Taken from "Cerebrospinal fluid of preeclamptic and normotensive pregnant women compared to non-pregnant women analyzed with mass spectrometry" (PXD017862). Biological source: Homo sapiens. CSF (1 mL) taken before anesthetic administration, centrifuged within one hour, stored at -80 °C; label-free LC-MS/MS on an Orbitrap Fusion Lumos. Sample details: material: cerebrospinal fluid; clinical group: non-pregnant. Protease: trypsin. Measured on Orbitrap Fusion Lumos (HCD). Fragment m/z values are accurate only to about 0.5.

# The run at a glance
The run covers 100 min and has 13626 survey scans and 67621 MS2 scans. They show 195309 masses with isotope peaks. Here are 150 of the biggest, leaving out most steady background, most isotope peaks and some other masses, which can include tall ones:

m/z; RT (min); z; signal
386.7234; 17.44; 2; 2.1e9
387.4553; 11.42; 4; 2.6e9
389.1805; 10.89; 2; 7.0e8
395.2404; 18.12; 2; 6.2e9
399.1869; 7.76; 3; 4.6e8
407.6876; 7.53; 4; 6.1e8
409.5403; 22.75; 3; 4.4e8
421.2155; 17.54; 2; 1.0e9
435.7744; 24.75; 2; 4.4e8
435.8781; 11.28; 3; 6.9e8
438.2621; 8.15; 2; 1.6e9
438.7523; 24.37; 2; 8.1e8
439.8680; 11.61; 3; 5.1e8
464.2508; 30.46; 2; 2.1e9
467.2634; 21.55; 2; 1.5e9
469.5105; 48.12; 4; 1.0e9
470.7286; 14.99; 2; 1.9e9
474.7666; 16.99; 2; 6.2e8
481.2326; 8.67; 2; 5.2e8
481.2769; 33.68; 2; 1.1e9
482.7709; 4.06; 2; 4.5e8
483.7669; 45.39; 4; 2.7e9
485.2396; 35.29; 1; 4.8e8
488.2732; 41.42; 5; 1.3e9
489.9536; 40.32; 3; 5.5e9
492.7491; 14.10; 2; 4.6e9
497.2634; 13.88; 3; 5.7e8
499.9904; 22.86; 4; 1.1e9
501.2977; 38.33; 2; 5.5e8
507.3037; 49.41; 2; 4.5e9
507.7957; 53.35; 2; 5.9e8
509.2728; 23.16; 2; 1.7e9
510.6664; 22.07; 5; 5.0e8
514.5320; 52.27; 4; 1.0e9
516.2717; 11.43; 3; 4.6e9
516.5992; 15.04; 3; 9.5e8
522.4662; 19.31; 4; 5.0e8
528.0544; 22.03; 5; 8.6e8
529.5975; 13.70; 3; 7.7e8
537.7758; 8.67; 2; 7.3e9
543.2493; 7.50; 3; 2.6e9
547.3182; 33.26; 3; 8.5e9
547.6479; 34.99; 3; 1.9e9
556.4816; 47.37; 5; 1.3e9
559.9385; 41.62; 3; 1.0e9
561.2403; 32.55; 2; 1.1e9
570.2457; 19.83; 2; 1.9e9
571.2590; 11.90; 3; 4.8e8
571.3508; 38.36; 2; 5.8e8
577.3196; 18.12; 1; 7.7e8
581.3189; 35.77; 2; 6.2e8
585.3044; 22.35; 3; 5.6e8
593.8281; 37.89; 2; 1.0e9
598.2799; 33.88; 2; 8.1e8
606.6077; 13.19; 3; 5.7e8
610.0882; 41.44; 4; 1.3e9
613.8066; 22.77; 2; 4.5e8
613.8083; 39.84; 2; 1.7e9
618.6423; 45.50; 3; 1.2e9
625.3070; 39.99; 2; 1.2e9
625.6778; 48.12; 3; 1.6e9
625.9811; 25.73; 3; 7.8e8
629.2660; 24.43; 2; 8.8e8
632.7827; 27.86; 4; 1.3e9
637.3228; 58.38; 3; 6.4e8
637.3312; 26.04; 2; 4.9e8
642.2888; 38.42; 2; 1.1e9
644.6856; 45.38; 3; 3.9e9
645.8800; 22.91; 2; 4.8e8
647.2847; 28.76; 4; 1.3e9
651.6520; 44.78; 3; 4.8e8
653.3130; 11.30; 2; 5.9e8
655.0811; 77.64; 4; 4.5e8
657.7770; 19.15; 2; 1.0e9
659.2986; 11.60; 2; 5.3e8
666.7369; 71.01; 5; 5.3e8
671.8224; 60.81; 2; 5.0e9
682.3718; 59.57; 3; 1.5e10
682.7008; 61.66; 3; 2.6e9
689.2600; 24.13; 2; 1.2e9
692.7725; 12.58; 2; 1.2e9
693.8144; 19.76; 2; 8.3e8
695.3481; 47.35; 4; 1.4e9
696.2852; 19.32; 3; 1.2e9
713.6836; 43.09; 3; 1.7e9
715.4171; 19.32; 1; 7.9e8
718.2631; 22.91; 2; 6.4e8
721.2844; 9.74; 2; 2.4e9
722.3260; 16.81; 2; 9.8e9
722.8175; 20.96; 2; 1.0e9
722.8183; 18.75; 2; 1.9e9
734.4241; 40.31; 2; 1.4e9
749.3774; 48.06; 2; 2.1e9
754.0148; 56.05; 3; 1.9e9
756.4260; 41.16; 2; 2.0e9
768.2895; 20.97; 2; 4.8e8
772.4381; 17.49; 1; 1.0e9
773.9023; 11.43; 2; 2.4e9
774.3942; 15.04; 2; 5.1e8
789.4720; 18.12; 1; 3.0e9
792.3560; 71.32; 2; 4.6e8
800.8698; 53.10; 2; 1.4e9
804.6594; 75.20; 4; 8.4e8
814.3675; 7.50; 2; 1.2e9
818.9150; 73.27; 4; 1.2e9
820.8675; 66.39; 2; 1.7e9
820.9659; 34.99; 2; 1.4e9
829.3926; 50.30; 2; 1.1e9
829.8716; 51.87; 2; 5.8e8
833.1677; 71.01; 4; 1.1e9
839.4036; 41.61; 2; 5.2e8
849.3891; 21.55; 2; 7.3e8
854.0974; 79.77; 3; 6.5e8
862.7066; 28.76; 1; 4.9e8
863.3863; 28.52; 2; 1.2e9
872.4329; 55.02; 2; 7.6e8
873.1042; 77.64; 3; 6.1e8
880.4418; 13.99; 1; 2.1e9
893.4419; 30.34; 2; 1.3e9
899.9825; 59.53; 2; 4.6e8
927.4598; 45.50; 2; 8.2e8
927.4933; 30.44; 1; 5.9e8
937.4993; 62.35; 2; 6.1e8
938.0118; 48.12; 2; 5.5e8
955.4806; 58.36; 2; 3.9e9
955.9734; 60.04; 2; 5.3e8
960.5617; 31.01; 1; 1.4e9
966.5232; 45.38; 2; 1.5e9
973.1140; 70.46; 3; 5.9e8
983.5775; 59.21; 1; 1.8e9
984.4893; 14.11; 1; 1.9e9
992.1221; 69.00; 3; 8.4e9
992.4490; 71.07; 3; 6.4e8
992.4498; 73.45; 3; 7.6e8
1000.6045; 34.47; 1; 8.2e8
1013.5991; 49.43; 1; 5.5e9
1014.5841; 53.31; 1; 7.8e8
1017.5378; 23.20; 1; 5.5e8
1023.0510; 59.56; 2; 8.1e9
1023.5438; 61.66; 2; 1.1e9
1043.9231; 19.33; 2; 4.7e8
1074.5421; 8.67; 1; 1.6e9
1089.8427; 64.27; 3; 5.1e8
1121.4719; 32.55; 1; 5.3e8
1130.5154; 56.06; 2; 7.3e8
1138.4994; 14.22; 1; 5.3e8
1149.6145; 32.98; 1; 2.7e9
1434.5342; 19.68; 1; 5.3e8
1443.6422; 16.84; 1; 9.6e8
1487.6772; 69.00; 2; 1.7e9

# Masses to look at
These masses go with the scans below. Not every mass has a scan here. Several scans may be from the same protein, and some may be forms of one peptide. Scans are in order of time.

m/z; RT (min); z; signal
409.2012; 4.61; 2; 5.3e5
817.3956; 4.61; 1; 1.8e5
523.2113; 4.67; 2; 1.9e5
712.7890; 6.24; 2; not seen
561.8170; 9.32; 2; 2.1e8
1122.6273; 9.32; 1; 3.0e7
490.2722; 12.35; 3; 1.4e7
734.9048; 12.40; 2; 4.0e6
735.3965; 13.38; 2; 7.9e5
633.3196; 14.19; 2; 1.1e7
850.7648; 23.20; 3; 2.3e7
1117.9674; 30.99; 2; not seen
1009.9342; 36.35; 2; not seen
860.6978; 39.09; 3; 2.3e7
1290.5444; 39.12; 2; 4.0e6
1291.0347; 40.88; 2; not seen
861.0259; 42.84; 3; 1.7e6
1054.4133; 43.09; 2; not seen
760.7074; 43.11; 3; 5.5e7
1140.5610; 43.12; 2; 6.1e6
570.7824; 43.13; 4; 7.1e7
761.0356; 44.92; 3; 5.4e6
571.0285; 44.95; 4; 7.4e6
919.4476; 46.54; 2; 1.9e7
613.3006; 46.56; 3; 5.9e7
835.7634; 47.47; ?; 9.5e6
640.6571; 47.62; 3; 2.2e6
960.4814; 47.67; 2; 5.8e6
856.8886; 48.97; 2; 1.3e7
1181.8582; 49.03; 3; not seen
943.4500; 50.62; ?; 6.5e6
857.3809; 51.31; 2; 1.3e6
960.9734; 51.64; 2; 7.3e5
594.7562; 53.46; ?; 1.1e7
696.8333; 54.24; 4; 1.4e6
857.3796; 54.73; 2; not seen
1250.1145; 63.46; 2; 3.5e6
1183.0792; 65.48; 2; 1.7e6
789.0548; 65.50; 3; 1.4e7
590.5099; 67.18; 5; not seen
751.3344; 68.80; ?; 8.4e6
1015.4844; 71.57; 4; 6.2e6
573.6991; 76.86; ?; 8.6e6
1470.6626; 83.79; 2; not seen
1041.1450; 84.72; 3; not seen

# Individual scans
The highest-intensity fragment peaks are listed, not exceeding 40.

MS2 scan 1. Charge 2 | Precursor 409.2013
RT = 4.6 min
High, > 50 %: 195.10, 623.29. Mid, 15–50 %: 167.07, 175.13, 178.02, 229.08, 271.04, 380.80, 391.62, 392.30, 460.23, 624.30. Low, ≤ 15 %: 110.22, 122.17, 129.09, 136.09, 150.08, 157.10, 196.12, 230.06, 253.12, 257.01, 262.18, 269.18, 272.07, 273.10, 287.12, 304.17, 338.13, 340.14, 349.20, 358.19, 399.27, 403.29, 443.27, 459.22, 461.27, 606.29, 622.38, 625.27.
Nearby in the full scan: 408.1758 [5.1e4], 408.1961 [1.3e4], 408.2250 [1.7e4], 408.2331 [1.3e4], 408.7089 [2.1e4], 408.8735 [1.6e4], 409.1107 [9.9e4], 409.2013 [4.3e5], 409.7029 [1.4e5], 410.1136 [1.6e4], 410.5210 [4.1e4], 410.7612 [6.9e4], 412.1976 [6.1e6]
First choice: GHYGVQ[Deamidated]R (0.99)
Protein: Insulin-like growth factor-binding protein 7 (IGFBP7, Q16270)
Peak annotations: immonium H = 110.22, immonium Y = 136.09, y1-H2O = 157.10, a2 = 167.07, y1 = 175.13, b2 = 195.10, y2-NH3 = 287.12, y2 = 304.17, b3-H2O = 340.14, b3 = 358.19, y6++ = 380.80, y3 = 403.29, y4-NH3 = 443.27, y4 = 460.23, y4 iso1 = 461.27, y5-NH3 = 606.29, y5 = 623.29, y5 iso1 = 624.30

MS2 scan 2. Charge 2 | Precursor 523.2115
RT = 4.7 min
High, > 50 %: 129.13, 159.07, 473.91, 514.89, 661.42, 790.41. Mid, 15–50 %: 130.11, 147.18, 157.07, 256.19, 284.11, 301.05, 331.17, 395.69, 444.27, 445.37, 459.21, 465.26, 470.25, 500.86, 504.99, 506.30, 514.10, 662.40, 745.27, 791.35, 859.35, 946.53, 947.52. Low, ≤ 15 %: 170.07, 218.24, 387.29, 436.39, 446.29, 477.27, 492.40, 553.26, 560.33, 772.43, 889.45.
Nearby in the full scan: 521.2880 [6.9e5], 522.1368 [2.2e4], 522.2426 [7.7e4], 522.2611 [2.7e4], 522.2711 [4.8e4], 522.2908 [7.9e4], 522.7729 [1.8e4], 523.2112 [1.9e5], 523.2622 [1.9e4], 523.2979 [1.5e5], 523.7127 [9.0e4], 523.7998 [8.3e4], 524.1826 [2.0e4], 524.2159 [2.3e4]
First choice: WNDDAC[Carbamidomethyl]HK (0.99)
Protein: L-selectin (SELL, P14151)
Peak annotations: y1-H2O = 129.13, y1 = 147.18, y2 or b2-NH3 = 284.11, b2 = 301.05, y3 = 444.27, parent-H2O++ = 514.10, y6 = 745.27, y7 = 859.35

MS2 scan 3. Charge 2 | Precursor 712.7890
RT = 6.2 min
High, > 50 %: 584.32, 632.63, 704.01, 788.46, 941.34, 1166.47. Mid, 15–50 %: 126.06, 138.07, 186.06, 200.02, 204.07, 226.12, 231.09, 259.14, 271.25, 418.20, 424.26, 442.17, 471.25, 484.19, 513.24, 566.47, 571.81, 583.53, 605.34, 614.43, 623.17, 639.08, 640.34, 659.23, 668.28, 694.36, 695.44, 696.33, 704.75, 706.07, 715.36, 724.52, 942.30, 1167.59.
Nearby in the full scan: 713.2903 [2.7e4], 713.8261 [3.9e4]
First choice: C[Carbamidomethyl]PPQ[Deamidated]PEHC[Carbamidomethyl]EGGR (0.85) / anything else (0.15)
Protein: Serine protease HTRA1 (HTRA1, Q92743)
Peak annotations: y3-H2O = 271.25, y4 = 418.20, b7++ = 424.26, y8++ = 471.25, b4 = 484.19, y10++ = 584.32, y11++ = 632.63, parent-H2O++ = 704.01, parent-NH3++ = 704.75, y6 = 715.36, y8 = 941.34, y8 iso1 = 942.30

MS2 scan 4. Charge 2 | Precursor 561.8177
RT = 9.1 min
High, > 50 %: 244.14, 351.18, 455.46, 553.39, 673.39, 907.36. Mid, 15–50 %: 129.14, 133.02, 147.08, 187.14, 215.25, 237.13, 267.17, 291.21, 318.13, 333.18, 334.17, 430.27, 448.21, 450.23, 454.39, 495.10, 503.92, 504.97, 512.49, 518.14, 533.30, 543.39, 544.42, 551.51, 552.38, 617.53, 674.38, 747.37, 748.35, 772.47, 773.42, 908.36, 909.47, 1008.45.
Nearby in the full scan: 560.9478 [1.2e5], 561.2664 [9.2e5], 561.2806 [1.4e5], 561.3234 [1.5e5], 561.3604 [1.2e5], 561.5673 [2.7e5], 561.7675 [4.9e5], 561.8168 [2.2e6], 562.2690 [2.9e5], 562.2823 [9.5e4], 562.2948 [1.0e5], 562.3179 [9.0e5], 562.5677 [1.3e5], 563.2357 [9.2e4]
First choice: VNHVTLSQPK (0.99)
Protein: Beta-2-microglobulin (B2M, P61769)
Peak annotations: y1-H2O = 129.14, y1 = 147.08, y2 = 244.14, b3-H2O = 333.18, b3-NH3 = 334.17, b3 = 351.18, b4 = 450.23, y8++ = 455.46, y9++ = 512.49, b5-H2O = 533.30, y6 = 673.39, y6 iso1 = 674.38, y7 = 772.47, y7 iso1 = 773.42, y8 = 909.47

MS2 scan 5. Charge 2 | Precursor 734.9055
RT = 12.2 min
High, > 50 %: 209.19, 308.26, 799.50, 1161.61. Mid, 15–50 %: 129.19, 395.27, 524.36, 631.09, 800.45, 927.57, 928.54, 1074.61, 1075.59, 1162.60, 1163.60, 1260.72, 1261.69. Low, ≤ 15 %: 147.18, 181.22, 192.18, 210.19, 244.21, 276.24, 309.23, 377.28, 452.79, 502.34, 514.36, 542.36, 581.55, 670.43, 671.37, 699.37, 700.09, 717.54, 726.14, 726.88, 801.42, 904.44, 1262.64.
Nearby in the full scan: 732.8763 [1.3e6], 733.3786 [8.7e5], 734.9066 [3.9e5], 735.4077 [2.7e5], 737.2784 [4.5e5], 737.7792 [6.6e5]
First choice: AHVSFKPTVAQQR (0.99)
Protein: Inter-alpha-trypsin inhibitor heavy chain H2 (ITIH2, P19823)
Peak annotations: a2 = 181.22, b2-NH3 = 192.18, b2 = 209.19, b3 = 308.26, b4-H2O = 377.28, b4 = 395.27, y4 = 502.34, a5 = 514.36, b5-H2O = 524.36, b5 = 542.36, y10++ = 581.55, y11++ = 631.09, b6 = 670.43, b6 iso1 = 671.37, y12++ = 699.37, parent-H2O++ = 726.14, y7 = 799.50, y7 iso1 = 800.45, y8 = 927.57, y8 iso1 = 928.54, y9 = 1074.61, y9 iso1 = 1075.59, y10 = 1161.61, y10 iso1 = 1162.60, y11 = 1260.72, y11 iso1 = 1261.69

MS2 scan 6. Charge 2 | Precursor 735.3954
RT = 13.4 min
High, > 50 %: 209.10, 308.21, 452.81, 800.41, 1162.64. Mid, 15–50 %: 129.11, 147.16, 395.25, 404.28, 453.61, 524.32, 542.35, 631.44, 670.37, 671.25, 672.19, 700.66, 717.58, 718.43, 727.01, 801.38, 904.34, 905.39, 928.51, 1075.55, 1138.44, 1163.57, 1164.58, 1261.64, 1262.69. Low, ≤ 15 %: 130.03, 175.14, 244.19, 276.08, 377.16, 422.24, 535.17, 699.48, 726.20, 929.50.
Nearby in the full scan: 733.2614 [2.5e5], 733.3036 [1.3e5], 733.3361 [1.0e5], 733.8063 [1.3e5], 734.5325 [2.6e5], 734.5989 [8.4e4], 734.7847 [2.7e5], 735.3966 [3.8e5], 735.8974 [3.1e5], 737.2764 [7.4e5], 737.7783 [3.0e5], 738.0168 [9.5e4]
Against scan 5, the neutral mass is about 0.98 Da heavier. Shared peaks include scan 5's b2, b3, b4, b5, b6 and y11++.
First choice: AHVSFKPTVAQQ[Deamidated]R (0.55) / AHVSFKPTVAQ[Deamidated]QR (0.40)
Too few site-determining ions to place the modification firmly.
Protein: Inter-alpha-trypsin inhibitor heavy chain H2 (ITIH2, P19823)
Peak annotations (top candidate): y1 = 175.14, b2 = 209.10, b3 = 308.21, b4-H2O = 377.16, b4 = 395.25, b5-H2O = 524.32, b5 = 542.35, y11++ = 631.44, b6 = 670.37, parent-H2O++ = 726.20, y7 = 800.41, y7 iso1 = 801.38, y8 = 928.51, y8 iso1 = 929.50, y9 = 1075.55, y10 = 1162.64, y10 iso1 = 1163.57, y11 = 1261.64, y11 iso1 = 1262.69

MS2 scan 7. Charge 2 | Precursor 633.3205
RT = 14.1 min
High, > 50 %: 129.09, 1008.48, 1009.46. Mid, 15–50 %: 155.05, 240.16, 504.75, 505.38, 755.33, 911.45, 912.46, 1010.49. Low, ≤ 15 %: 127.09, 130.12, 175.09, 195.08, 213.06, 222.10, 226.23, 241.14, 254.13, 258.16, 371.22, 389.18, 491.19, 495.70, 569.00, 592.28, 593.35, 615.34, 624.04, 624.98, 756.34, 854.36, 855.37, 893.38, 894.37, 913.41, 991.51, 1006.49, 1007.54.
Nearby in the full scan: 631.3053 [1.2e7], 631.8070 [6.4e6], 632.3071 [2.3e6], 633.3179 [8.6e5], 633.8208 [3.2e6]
First choice: EKPGVYTNVCR (0.99)
Protein: Kallikrein-6 (KLK6, Q92876)
Peak annotations: y1 = 175.09, b2-H2O = 240.16, b2 = 258.16, y4 = 491.19, y9-H2O++ = 495.70, y9++ = 504.75, y10++ = 569.00, y5 = 592.28, y5 iso1 = 593.35, parent-H2O++ = 624.04, y6 = 755.33, y6 iso1 = 756.34, y7 = 854.36, y7 iso1 = 855.37, y8-H2O = 893.38, y8-NH3 = 894.37, y8 = 911.45, y8 iso1 = 912.46, y9-NH3 = 991.51, y9 = 1008.48, y9 iso1 = 1009.46

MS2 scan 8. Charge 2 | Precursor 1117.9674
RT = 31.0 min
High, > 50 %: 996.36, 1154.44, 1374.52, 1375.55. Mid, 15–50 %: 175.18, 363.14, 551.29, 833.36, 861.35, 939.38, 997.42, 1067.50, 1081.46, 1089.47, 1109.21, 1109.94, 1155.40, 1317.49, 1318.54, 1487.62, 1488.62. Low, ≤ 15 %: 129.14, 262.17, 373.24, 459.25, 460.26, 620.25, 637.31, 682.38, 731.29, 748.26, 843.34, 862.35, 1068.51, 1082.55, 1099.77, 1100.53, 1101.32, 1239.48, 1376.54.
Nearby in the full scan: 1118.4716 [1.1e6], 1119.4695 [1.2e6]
First choice: KEDSC[Carbamidomethyl]QLGYSAGPC[Carbamidomethyl]MGMTSR (0.99)
Protein: Protein AMBP (AMBP, P02760)
Peak annotations: y1 = 175.18, y2 = 262.17, y3 = 363.14, b3 = 373.24, b4 = 460.26, y5 = 551.29, b5 = 620.25, y6 = 682.38, b6-NH3 = 731.29, b6 = 748.26, a7 = 833.36, b7-H2O = 843.34, b7 = 861.35, b7 iso1 = 862.35, y8 = 939.38, y9 = 996.36, y9 iso1 = 997.42, y10 = 1067.50, y10 iso1 = 1068.51, b9 = 1081.46, b9 iso1 = 1082.55, parent-H2O++ = 1109.21, parent-NH3++ = 1109.94, y11 = 1154.44, y11 iso1 = 1155.40, b11 = 1239.48, y12 = 1317.49, y12 iso1 = 1318.54, y13 = 1374.52, y13 iso1 = 1375.55, y14 = 1487.62, y14 iso1 = 1488.62

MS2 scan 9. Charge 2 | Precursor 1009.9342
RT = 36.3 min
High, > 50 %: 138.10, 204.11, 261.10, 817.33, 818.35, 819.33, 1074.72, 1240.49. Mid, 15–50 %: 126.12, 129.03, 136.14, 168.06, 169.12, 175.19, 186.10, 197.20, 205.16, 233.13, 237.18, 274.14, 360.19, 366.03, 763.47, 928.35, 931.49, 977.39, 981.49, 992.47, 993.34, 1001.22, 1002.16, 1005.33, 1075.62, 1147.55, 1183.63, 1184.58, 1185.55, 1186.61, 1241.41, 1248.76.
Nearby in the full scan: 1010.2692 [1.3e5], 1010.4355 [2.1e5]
First choice: YPVC[Carbamidomethyl]GSDGTTYPSGC[Carbamidomethyl]Q[Deamidated]LR (0.80) / anything else (0.20)
Protein: Insulin-like growth factor-binding protein 7 (IGFBP7, Q16270), if the peptide is right
Peak annotations: y1 = 175.19, a2 = 233.13, b2 = 261.10, b3 = 360.19, y7 = 818.35, y7 iso1 = 819.33, y17++ = 928.35, y8 = 981.49, parent-H2O++ = 1001.22, y10 = 1183.63, y11 = 1240.49, y11 iso1 = 1241.41

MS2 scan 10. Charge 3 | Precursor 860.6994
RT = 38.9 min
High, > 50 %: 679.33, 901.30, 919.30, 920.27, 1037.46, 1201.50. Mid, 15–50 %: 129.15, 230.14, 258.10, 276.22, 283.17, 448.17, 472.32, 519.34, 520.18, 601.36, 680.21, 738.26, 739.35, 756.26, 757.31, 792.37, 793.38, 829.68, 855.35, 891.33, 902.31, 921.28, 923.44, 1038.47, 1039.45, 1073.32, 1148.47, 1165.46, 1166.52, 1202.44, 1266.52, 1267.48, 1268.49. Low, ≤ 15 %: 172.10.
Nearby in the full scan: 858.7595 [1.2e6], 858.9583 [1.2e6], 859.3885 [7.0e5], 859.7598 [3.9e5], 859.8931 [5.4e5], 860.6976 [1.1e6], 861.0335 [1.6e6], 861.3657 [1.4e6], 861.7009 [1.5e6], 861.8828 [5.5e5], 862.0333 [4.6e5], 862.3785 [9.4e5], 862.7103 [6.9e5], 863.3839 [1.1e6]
First choice: EEC[Carbamidomethyl]EHAYPGQITQNMLC[Carbamidomethyl]AGDEK (0.99)
Protein: Kallikrein-6 (KLK6, Q92876)
Peak annotations: y1-H2O = 129.15, y2-H2O = 258.10, y2 = 276.22, y4 = 448.17, y5 = 519.34, y5 iso1 = 520.18, b10++ = 601.36, y6 = 679.33, y6 iso1 = 680.21, b6-H2O = 738.26, b6 = 756.26, b6 iso1 = 757.31, y7 = 792.37, y7 iso1 = 793.38, b14++ = 829.68, a7 = 891.33, b7-H2O = 901.30, b7-H2O iso1 = 902.31, b7 = 919.30, b7 iso1 = 920.27, y8 = 923.44, y9 = 1037.46, y9 iso1 = 1038.47, b9 = 1073.32, y10-NH3 = 1148.47, y10 = 1165.46, b10 = 1201.50, b10 iso1 = 1202.44, y11 = 1266.52, y11 iso1 = 1267.48

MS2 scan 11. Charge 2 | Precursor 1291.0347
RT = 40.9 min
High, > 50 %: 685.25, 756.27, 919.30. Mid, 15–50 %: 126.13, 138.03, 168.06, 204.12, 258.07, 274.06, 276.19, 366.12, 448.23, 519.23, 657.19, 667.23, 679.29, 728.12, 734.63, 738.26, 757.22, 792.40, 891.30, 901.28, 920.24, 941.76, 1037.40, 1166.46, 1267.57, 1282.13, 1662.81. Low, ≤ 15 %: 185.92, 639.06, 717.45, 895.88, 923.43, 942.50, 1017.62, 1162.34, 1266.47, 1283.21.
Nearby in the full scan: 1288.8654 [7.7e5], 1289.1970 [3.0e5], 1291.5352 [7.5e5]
Relative to scan 10, this peptide measures about 0.98 Da heavier. Shared peaks include that scan's b7, y2, y4, y5, y6, y7, y8 and y9.
First choice: EEC[Carbamidomethyl]EHAYPGQITQ[Deamidated]NMLC[Carbamidomethyl]AGDEK (0.85) / EEC[Carbamidomethyl]EHAYPGQ[Deamidated]ITQNMLC[Carbamidomethyl]AGDEK (0.10)
Too few site-determining ions to place the modification firmly.
Protein: Kallikrein-6 (KLK6, Q92876)
Peak annotations (top candidate): y2-H2O = 258.07, y2 = 276.19, y4 = 448.23, y5 = 519.23, a5 = 657.19, b5-H2O = 667.23, y6 = 679.29, b5 = 685.25, b6-H2O = 738.26, b6 = 756.27, b6 iso1 = 757.22, y7 = 792.40, a7 = 891.30, b7-H2O = 901.28, b7 = 919.30, b7 iso1 = 920.24, y8 = 923.43, y18++ = 1017.62, y9 = 1037.40, y20++ = 1162.34, y10 = 1166.46, y11 = 1267.57, parent-H2O++ = 1282.13, y15 = 1662.81

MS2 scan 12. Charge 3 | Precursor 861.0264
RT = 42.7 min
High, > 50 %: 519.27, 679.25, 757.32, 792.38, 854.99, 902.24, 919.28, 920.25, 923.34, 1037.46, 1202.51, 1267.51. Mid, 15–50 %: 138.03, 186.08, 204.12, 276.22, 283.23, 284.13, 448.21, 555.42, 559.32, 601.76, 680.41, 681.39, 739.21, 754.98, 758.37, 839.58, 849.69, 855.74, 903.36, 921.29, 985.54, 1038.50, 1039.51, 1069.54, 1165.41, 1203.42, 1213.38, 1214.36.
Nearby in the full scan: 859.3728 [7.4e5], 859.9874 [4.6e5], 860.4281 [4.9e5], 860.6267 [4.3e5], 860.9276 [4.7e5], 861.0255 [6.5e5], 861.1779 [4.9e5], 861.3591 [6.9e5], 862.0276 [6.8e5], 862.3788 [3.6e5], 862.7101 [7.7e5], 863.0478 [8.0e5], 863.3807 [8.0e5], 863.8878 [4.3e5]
First choice: no reliable match

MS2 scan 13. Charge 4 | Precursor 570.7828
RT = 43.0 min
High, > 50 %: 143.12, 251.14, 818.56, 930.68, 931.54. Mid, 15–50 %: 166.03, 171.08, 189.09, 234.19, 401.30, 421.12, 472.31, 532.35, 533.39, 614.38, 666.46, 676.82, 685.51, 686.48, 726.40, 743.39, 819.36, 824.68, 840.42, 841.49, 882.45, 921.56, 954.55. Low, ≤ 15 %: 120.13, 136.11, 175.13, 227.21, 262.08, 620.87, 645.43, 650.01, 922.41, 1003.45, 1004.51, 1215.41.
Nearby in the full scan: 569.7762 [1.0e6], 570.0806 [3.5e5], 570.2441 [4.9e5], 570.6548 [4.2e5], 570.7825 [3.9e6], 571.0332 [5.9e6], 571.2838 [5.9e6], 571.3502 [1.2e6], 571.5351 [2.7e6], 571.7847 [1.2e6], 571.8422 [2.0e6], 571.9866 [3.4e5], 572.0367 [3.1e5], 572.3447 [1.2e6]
First choice: AVIHPDYDAASHDQDIMLLR (0.99)
Protein: Kallikrein-6 (KLK6, Q92876)
Peak annotations: immonium Y = 136.11, a2 = 143.12, b2 = 171.08, y1 = 175.13, y3 = 401.30, b4 = 421.12, y4 = 532.35, y4 iso1 = 533.39, y10++ = 614.38, y16+++ = 620.87, y5 = 645.43, y11++ = 650.01, y17+++ = 666.46, y12++ = 685.51, b15++ = 818.56, y14++ = 824.68, y16-H2O++ = 921.56, y16++ = 930.68, a9 = 954.55, y8 = 1003.45

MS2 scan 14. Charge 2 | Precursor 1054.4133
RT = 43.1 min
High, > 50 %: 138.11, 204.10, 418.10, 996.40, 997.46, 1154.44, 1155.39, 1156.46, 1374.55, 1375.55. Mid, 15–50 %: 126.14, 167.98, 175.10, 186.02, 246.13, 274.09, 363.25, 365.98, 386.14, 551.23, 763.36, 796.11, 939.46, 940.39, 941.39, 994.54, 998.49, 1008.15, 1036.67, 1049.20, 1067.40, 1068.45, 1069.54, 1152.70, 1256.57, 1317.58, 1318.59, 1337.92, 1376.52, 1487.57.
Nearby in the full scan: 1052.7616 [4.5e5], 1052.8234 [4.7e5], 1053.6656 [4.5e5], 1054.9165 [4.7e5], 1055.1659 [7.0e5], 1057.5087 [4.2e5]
First choice: EDSC[Carbamidomethyl]Q[Deamidated]LGYSAGPC[Carbamidomethyl]MGMTSR (0.40) / anything else (0.60)
Protein: Protein AMBP (AMBP, P02760), if the peptide is right
Peak annotations: y1 = 175.10, y3 = 363.25, y5 = 551.23, y8 = 939.46, y9 = 996.40, y10 = 1067.40, y11 = 1154.44, y12 = 1317.58, y12 iso1 = 1318.59, y13 = 1374.55, y14 = 1487.57

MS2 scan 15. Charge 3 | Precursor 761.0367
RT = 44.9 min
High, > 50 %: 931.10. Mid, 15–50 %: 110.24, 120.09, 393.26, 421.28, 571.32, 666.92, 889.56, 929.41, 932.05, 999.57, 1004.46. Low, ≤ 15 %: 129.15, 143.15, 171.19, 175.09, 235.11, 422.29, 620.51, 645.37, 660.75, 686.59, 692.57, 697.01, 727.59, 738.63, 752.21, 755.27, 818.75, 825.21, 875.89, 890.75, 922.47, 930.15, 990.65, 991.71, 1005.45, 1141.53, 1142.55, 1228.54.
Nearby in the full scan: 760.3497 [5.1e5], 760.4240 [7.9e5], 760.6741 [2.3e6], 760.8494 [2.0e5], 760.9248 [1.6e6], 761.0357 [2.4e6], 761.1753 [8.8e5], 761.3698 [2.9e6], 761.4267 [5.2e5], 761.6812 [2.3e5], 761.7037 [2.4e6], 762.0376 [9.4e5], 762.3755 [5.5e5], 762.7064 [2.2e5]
Relative to scan 13, the neutral mass is about 0.99 Da heavier. The peaks in common include that scan's b2, b4, b15++, y1, y5, y16++ and y17+++.
First choice: AVIHPDYDAASHDQ[Deamidated]DIMLLR (0.95)
Protein: Kallikrein-6 (KLK6, Q92876)
Peak annotations: a2 = 143.15, b2 = 171.19, y1 = 175.09, a4 = 393.26, b4 = 421.28, b4 iso1 = 422.29, y5 = 645.37, y17+++ = 666.92, b13++ = 697.01, b14-H2O++ = 752.21, parent-H2O+++ = 755.27, b15++ = 818.75, y14++ = 825.21, b16++ = 875.89, y7 = 889.56, y7 iso1 = 890.75, y16++ = 931.10, y17-H2O++ = 990.65, y17++ = 999.57, y8 = 1004.46, y8 iso1 = 1005.45, y9 = 1141.53, y9 iso1 = 1142.55, y10 = 1228.54

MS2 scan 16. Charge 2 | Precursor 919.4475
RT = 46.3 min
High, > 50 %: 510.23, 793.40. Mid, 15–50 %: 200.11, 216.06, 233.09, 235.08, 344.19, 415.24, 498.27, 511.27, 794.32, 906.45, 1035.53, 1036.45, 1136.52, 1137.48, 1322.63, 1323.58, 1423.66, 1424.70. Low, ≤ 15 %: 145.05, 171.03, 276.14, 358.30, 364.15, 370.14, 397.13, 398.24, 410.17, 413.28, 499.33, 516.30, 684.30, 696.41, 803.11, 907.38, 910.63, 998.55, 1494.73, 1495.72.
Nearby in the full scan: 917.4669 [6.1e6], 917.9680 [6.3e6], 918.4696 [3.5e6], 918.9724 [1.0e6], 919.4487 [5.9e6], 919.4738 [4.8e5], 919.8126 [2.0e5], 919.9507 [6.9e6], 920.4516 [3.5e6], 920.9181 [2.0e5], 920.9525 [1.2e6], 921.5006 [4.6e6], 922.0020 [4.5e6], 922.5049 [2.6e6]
First choice: SGAQATWTELPWPHEK (0.99)
Protein: Hemopexin (HPX, P02790)
Peak annotations: b2 = 145.05, b3 = 216.06, y2 = 276.14, b4 = 344.19, b5-H2O = 397.13, y3 = 413.28, b5 = 415.24, b6-H2O = 498.27, y4 = 510.23, y4 iso1 = 511.27, b6 = 516.30, b7-H2O = 684.30, y5 = 696.41, y6 = 793.40, y6 iso1 = 794.32, y7 = 906.45, y7 iso1 = 907.38, parent-H2O++ = 910.63, y8 = 1035.53, y9 = 1136.52, y9 iso1 = 1137.48, y10 = 1322.63, y10 iso1 = 1323.58, y11 = 1423.66, y11 iso1 = 1424.70, y12 = 1494.73, y12 iso1 = 1495.72

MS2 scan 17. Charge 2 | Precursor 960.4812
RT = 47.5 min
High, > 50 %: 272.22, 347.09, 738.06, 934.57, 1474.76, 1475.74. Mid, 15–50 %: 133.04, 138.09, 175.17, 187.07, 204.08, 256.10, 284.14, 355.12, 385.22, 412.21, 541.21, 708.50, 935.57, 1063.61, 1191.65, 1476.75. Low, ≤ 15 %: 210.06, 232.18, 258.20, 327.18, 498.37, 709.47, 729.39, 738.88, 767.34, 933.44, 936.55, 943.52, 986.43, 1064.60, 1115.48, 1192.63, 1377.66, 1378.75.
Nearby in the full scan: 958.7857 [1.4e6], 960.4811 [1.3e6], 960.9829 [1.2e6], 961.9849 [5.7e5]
First choice: GEC[Carbamidomethyl]VPGEQEPEPILIPR (0.99)
Protein: Protein AMBP (AMBP, P02760)
Peak annotations: y1 = 175.17, b2 = 187.07, y2 = 272.22, b3 = 347.09, y3 = 385.22, y4 = 498.37, y6 = 708.50, y6 iso1 = 709.47, y13++ = 738.06, y8 = 934.57, y8 iso1 = 935.57, b9 = 986.43, y9 = 1063.61, y9 iso1 = 1064.60, y10 = 1191.65, y10 iso1 = 1192.63, y12 = 1377.66, y12 iso1 = 1378.75, y13 = 1474.76, y13 iso1 = 1475.74

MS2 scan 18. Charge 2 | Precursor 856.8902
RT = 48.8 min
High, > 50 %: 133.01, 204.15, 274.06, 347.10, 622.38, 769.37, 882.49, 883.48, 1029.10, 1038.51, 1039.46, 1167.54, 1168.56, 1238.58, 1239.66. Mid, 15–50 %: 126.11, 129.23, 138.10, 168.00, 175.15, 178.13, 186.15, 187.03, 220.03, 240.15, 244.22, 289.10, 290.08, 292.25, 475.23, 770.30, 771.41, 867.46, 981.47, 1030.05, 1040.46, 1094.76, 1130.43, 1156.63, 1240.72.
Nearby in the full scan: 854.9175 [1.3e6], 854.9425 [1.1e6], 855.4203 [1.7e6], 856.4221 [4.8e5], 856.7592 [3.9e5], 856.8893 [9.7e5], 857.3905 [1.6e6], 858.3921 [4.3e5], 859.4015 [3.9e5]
First choice: GEC[Carbamidomethyl]QAEGVLFFQGDR (0.99)
Protein: Hemopexin (HPX, P02790)
Peak annotations: y1 = 175.15, b3 or y3 = 347.10, y4 = 475.23, y5 = 622.38, y6 = 769.37, y6 iso1 = 770.30, y7 = 882.49, y7 iso1 = 883.48, y8 = 981.47, y9 = 1038.51, y9 iso1 = 1039.46, y10 = 1167.54, y10 iso1 = 1168.56, y11 = 1238.58, y11 iso1 = 1239.66

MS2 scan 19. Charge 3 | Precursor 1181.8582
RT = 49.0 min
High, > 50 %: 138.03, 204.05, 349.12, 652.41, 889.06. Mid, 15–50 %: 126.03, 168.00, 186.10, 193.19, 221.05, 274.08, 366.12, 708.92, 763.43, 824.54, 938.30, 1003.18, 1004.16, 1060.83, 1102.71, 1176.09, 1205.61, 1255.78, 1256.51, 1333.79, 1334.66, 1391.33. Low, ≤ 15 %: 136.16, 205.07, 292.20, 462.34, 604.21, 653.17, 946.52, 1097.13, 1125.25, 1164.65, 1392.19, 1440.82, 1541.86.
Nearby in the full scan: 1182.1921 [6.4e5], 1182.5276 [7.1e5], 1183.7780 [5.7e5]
First choice: none found

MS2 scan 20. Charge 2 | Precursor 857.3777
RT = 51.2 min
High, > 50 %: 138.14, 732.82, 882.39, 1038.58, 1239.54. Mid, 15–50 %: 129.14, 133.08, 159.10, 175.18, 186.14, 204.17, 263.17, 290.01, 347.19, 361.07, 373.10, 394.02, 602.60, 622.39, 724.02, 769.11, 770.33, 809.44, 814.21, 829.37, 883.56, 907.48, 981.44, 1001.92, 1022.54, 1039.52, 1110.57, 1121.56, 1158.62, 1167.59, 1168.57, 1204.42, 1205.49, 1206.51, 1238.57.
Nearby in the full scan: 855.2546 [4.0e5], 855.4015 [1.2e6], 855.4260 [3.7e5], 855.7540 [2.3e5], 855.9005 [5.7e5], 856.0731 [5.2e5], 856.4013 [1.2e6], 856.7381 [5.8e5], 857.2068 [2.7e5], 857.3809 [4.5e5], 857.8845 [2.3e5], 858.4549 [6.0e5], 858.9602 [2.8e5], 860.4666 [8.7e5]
Against scan 18, the neutral mass is about 0.97 Da heavier. Shared peaks include that scan's y1, y5, y6, y7, y8, y9, y10 and y11.
First choice: GEC[Carbamidomethyl]Q[Deamidated]AEGVLFFQGDR (0.70) / anything else (0.30)
Protein: Hemopexin (HPX, P02790), if the peptide is right
Peak annotations: a2 = 159.10, y1 = 175.18, y2 = 290.01, y3 or b3 = 347.19, y5 = 622.39, y6 = 769.11, b8-H2O = 814.21, y7 = 882.39, y7 iso1 = 883.56, y8 = 981.44, y9 = 1038.58, y9 iso1 = 1039.52, y10 = 1167.59, y11 = 1238.57, b11 = 1239.54

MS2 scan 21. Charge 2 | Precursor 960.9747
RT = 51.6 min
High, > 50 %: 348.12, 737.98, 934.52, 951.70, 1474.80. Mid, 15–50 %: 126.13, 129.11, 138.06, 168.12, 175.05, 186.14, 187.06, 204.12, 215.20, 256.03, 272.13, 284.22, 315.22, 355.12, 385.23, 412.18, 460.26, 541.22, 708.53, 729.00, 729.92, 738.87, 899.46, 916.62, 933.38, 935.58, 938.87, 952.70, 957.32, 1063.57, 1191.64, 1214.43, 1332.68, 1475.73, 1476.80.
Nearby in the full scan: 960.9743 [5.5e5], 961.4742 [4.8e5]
First choice: GEC[Carbamidomethyl]VPGEQEPEPILIPR isolated at M+1 (0.40) / anything else (0.60)
Protein: Protein AMBP (AMBP, P02760), if the peptide is right
Peak annotations: y1 = 175.05, b2 = 187.06, y2 = 272.13, y3 = 385.23, y6 = 708.53, y13-H2O++ = 729.00, y13++ = 737.98, y8-H2O = 916.62, y8 = 934.52, y8 iso1 = 935.58, parent-H2O++ = 951.70, y9 = 1063.57, y10 = 1191.64, y13 = 1474.80, y13 iso1 = 1475.73

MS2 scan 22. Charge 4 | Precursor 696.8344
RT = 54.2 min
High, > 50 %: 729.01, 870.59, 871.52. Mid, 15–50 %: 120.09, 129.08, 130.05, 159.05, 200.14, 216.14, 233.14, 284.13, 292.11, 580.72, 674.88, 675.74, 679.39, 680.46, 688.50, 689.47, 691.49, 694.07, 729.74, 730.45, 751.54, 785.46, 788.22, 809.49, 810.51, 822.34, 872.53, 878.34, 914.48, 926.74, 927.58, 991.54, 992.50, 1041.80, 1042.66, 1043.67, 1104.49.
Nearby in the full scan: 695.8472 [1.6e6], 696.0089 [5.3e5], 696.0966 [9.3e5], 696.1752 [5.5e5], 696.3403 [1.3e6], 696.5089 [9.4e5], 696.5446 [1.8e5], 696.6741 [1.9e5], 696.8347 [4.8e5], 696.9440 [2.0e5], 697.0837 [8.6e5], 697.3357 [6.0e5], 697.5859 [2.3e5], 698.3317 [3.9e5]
First choice: SGAQATWTELPWPHEKVDGALCMEK (0.90)
Protein: Hemopexin (HPX, P02790)
Peak annotations: y1-H2O = 129.08, immonium W = 159.05, b3 = 216.14, y15+++ = 580.72, y12++ = 680.46, y13++ = 729.01, y7 = 751.54, y14++ = 822.34, y15++ = 870.59, b9-H2O = 914.48, y16++ = 926.74, y17++ = 991.54

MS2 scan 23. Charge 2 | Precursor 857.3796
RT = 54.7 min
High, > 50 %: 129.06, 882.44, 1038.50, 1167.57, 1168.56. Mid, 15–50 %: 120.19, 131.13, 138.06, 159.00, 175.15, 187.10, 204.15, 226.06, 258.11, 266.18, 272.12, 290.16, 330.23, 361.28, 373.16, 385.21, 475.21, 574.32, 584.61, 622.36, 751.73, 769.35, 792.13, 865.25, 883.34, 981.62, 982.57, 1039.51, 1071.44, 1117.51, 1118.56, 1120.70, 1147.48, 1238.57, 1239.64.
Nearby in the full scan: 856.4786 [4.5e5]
Compared with scan 18, this peptide measures about 0.98 Da heavier. Shared peaks include scan 18's y4, y5, y6, y7, y8, y9, y10 and y11.
First choice: GEC[Carbamidomethyl]Q[Deamidated]AEGVLFFQGDR (0.90)
Protein: Hemopexin (HPX, P02790)
Peak annotations: immonium F = 120.19, a2 = 159.00, y1 = 175.15, b2 = 187.10, y2-H2O = 272.12, y2 = 290.16, y4 = 475.21, y10++ = 584.61, y5 = 622.36, y6 = 769.35, y7 = 882.44, y7 iso1 = 883.34, y8 = 981.62, y9 = 1038.50, y9 iso1 = 1039.51, y10 = 1167.57, y10 iso1 = 1168.56, y11 = 1238.57

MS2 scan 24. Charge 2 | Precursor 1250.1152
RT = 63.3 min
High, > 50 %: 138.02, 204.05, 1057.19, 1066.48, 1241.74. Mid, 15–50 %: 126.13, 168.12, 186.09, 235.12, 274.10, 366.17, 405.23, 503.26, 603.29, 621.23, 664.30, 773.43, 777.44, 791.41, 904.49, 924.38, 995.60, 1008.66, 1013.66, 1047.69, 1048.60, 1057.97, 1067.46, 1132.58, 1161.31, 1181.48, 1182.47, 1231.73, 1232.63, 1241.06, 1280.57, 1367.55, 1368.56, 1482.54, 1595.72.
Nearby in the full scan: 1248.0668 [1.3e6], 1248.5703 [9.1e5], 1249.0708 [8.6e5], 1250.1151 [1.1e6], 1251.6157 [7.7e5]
First choice: unassigned

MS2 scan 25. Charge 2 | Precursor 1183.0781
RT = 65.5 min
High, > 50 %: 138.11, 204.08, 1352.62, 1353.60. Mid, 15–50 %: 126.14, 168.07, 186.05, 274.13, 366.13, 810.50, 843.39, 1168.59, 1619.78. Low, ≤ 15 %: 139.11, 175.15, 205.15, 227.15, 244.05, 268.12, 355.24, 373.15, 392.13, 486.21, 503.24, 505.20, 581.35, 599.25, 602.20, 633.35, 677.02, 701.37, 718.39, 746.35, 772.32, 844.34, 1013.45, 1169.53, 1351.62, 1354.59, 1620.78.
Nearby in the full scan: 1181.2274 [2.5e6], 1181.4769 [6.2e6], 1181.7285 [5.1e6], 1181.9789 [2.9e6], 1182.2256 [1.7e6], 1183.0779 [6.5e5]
First choice: LLQDEFPGIPSPLDAAVEC[Carbamidomethyl]HR[Deamidated] (0.55) / anything else (0.45)
Protein: Hemopexin (HPX, P02790), if the peptide is right
Peak annotations: b2 = 227.15, b3 = 355.24, b5-H2O = 581.35, b5 = 599.25, y4 = 602.20, y12++ = 677.02, y5 = 701.37, a6 = 718.39, b6 = 746.35, y6 = 772.32, y15++ = 810.50, y7 or b7 = 843.39, b9 = 1013.45, y10 = 1168.59, y10 iso1 = 1169.53, y12 = 1352.62, y12 iso1 = 1353.60, y15 = 1619.78, y15 iso1 = 1620.78

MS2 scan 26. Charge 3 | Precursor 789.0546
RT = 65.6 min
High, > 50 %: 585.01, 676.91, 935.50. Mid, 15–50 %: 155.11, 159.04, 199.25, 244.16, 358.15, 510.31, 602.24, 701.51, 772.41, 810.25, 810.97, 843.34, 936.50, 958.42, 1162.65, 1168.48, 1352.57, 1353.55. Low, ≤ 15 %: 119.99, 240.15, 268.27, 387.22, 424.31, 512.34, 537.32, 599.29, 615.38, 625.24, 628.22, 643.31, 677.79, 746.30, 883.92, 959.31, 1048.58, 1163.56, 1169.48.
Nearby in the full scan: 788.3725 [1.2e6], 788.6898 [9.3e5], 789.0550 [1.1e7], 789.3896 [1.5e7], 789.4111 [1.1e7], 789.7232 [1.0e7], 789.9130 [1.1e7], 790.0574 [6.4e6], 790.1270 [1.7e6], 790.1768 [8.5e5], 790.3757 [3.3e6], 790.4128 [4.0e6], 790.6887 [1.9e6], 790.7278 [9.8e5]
First choice: LLQDEFPGIPSPLDAAVEC[Carbamidomethyl]HR[Deamidated] (0.85) / anything else (0.15)
Protein: Hemopexin (HPX, P02790)
Peak annotations: immonium F = 119.99, y1-NH3 = 159.04, a2 = 199.25, y10++ = 585.01, b5 = 599.29, y4 = 602.24, y11++ = 628.22, y12++ = 676.91, b6 = 746.30, y6 = 772.41, y15++ = 810.25, y7 = 843.34, y16++ = 883.92, y8 = 958.42, y8 iso1 = 959.31, y10 = 1168.48, y10 iso1 = 1169.48, y12 = 1352.57, y12 iso1 = 1353.55

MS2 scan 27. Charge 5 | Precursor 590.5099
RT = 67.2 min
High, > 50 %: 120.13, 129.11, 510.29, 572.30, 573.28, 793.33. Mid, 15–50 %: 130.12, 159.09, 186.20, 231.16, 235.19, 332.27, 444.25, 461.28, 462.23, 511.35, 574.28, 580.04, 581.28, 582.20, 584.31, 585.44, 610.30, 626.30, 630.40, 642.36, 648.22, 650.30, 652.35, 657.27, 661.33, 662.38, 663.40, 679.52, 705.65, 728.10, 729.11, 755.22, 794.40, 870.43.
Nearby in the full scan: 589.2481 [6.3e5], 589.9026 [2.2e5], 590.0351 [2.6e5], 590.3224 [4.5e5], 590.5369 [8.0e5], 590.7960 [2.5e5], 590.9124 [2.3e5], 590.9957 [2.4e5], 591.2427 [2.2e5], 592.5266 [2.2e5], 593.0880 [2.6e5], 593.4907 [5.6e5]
First choice: RLWWLDLKSGAQATWTELPWPHEK (0.90)
Protein: Hemopexin (HPX, P02790)
Peak annotations: a1 or y1-H2O = 129.11, immonium W = 159.09, y4 = 510.29, y4 iso1 = 511.35, y15+++ = 584.31, b4 = 642.36, b12++ = 728.10, y6 = 793.33, y6 iso1 = 794.40, b6 = 870.43

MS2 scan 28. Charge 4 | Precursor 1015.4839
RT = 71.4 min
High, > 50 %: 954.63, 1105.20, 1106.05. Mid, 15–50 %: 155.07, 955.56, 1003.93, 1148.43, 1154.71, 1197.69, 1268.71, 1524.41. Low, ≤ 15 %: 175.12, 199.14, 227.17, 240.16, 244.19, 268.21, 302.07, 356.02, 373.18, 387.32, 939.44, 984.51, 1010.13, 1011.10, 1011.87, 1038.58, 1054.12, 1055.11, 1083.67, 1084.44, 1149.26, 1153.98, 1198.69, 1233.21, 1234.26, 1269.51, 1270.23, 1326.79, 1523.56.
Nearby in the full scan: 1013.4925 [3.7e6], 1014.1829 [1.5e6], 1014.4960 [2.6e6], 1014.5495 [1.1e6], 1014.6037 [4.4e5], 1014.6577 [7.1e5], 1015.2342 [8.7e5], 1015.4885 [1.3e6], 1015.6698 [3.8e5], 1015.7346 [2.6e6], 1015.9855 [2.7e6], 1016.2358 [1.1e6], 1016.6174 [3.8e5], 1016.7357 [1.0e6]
First choice: LLQDEFPGIPSPLDAAVEC[Carbamidomethyl]HRGEC[Carbamidomethyl]QAEGVLFFQGDR isolated at M+1 (0.50) / LLQDEFPGIPSPLDAAVEC[Carbamidomethyl]HRGEC[Carbamidomethyl]Q[Deamidated]AEGVLFFQGDR (0.20) / LLQ[Deamidated]DEFPGIPSPLDAAVEC[Carbamidomethyl]HRGEC[Carbamidomethyl]QAEGVLFFQGDR (0.15) / anything else (0.15)
Protein: Hemopexin (HPX, P02790), if the peptide is right
Peak annotations (top candidate): y1 = 175.12, a2 = 199.14, b2 = 227.17, y25+++ = 954.63, y9 = 1038.58, y18++ = 1083.67, y30+++ = 1105.20, y31+++ = 1153.98, b11 or y20++ = 1197.69, y21++ = 1233.21, y22++ = 1268.71, y27++ = 1523.56

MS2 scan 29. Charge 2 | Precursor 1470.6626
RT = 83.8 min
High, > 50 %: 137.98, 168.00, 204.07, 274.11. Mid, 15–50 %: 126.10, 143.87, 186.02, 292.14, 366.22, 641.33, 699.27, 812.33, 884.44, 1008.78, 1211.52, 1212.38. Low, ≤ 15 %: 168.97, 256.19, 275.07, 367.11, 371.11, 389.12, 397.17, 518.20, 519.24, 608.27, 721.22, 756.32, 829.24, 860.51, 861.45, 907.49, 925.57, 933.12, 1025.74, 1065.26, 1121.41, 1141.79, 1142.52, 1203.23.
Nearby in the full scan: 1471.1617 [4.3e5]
First choice: DWSFYLLYYTEFTPTEKDEYACR (0.90)
Protein: Beta-2-microglobulin (B2M, P61769)
Peak annotations: a2 = 274.11, b3-H2O = 371.11, b3 = 389.12, b4-H2O = 518.20, y5 = 641.33, b5 = 699.27, y6 = 756.32, b6 = 812.33, y7 = 884.44, b7-H2O = 907.49, b7 = 925.57, y16++ = 1008.78, y17++ = 1065.26, y19++ = 1203.23, y10 = 1211.52, y10 iso1 = 1212.38

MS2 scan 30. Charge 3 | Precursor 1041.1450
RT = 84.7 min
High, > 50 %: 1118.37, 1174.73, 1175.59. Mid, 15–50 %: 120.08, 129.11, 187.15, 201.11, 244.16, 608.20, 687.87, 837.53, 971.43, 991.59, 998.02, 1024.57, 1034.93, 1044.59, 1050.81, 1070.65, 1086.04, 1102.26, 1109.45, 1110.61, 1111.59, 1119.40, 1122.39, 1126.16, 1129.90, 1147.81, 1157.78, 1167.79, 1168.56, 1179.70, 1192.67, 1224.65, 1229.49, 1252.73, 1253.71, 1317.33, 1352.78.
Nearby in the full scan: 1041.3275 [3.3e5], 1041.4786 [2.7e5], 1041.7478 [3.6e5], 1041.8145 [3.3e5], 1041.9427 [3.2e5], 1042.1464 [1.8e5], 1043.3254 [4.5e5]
First choice: GECQAEGVLFFQGDREWFWDLATGTMK (0.90)
Protein: Hemopexin (HPX, P02790)
Peak annotations: immonium F = 120.08, y1-H2O = 129.11, b2 = 187.15, y6 = 608.20, y16++ = 971.43, y17++ = 1044.59, b18++ = 1050.81, y18++ = 1118.37, y19++ = 1174.73, y21++ = 1252.73, y22++ = 1317.33, y23++ = 1352.78

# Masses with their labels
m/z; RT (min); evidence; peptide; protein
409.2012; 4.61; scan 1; GHYGVQ[Deamidated]R; IGFBP7
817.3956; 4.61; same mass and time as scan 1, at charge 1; GHYGVQ[Deamidated]R; IGFBP7
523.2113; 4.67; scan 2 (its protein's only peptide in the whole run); WNDDAC[Carbamidomethyl]HK; SELL (rests on one peptide)
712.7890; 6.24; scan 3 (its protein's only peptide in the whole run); C[Carbamidomethyl]PPQ[Deamidated]PEHC[Carbamidomethyl]EGGR; HTRA1 (rests on one peptide)
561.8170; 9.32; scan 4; VNHVTLSQPK; B2M
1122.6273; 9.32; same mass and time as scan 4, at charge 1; VNHVTLSQPK; B2M
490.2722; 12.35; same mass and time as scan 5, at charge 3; AHVSFKPTVAQQR; ITIH2
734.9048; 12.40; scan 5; AHVSFKPTVAQQR; ITIH2
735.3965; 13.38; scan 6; AHVSFKPTVAQQ[Deamidated]R (site uncertain); ITIH2
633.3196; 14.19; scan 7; EKPGVYTNVCR; KLK6
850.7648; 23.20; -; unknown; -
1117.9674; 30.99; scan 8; KEDSC[Carbamidomethyl]QLGYSAGPC[Carbamidomethyl]MGMTSR; AMBP
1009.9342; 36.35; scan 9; YPVC[Carbamidomethyl]GSDGTTYPSGC[Carbamidomethyl]Q[Deamidated]LR (uncertain); IGFBP7, if the peptide is right
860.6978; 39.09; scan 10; EEC[Carbamidomethyl]EHAYPGQITQNMLC[Carbamidomethyl]AGDEK; KLK6
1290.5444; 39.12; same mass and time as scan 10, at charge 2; EEC[Carbamidomethyl]EHAYPGQITQNMLC[Carbamidomethyl]AGDEK; KLK6
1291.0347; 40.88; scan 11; EEC[Carbamidomethyl]EHAYPGQITQ[Deamidated]NMLC[Carbamidomethyl]AGDEK (site uncertain); KLK6
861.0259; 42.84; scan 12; unknown; -
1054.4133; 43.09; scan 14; EDSC[Carbamidomethyl]Q[Deamidated]LGYSAGPC[Carbamidomethyl]MGMTSR (only a guess); AMBP, if the peptide is right
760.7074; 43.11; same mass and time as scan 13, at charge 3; AVIHPDYDAASHDQDIMLLR; KLK6
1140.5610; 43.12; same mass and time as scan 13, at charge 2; AVIHPDYDAASHDQDIMLLR; KLK6
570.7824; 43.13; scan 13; AVIHPDYDAASHDQDIMLLR; KLK6
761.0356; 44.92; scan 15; AVIHPDYDAASHDQ[Deamidated]DIMLLR; KLK6
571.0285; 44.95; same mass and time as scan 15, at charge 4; AVIHPDYDAASHDQ[Deamidated]DIMLLR; KLK6
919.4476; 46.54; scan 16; SGAQATWTELPWPHEK; HPX
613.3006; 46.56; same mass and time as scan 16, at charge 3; SGAQATWTELPWPHEK; HPX
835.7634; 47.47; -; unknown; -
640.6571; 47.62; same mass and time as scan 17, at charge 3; GEC[Carbamidomethyl]VPGEQEPEPILIPR; AMBP
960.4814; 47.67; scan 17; GEC[Carbamidomethyl]VPGEQEPEPILIPR; AMBP
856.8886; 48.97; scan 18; GEC[Carbamidomethyl]QAEGVLFFQGDR; HPX
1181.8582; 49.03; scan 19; unknown; -
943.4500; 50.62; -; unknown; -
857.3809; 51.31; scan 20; GEC[Carbamidomethyl]Q[Deamidated]AEGVLFFQGDR (uncertain); HPX, if the peptide is right
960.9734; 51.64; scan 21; GEC[Carbamidomethyl]VPGEQEPEPILIPR isolated at M+1 (only a guess); AMBP, if the peptide is right
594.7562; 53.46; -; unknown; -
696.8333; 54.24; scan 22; SGAQATWTELPWPHEKVDGALCMEK; HPX
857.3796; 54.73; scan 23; GEC[Carbamidomethyl]Q[Deamidated]AEGVLFFQGDR; HPX
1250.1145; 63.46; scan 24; unknown; -
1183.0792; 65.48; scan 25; LLQDEFPGIPSPLDAAVEC[Carbamidomethyl]HR[Deamidated] (uncertain); HPX, if the peptide is right
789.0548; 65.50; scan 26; LLQDEFPGIPSPLDAAVEC[Carbamidomethyl]HR[Deamidated]; HPX
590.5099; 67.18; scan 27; RLWWLDLKSGAQATWTELPWPHEK; HPX
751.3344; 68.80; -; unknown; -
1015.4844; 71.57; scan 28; LLQDEFPGIPSPLDAAVEC[Carbamidomethyl]HRGEC[Carbamidomethyl]QAEGVLFFQGDR isolated at M+1 (only a guess); HPX, if the peptide is right
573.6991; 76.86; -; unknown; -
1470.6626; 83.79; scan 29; DWSFYLLYYTEFTPTEKDEYACR; B2M
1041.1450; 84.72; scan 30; GECQAEGVLFFQGDREWFWDLATGTMK; HPX

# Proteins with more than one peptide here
- Scans 4 and 29: 2 peptides of Beta-2-microglobulin (B2M, P61769). These scans cover residues 79-111 of its 119 residues.
- Scans 7, 10, 11, 13 and 15: 3 peptides of Kallikrein-6 (KLK6, Q92876). These scans cover residues 92-111, 166-187 and 222-232 of its 244 residues.
- Scans 8 and 17: 2 peptides of Protein AMBP (AMBP, P02760). These scans cover residues 186-202 and 227-246 of its 352 residues. Scans 14 and 21 may belong here too.
- Scans 16, 18, 22, 23, 26, 27 and 30: 6 peptides of Hemopexin (HPX, P02790). These scans cover residues 131-178 and 379-411 of its 462 residues. Scans 20, 25 and 28 may belong here too.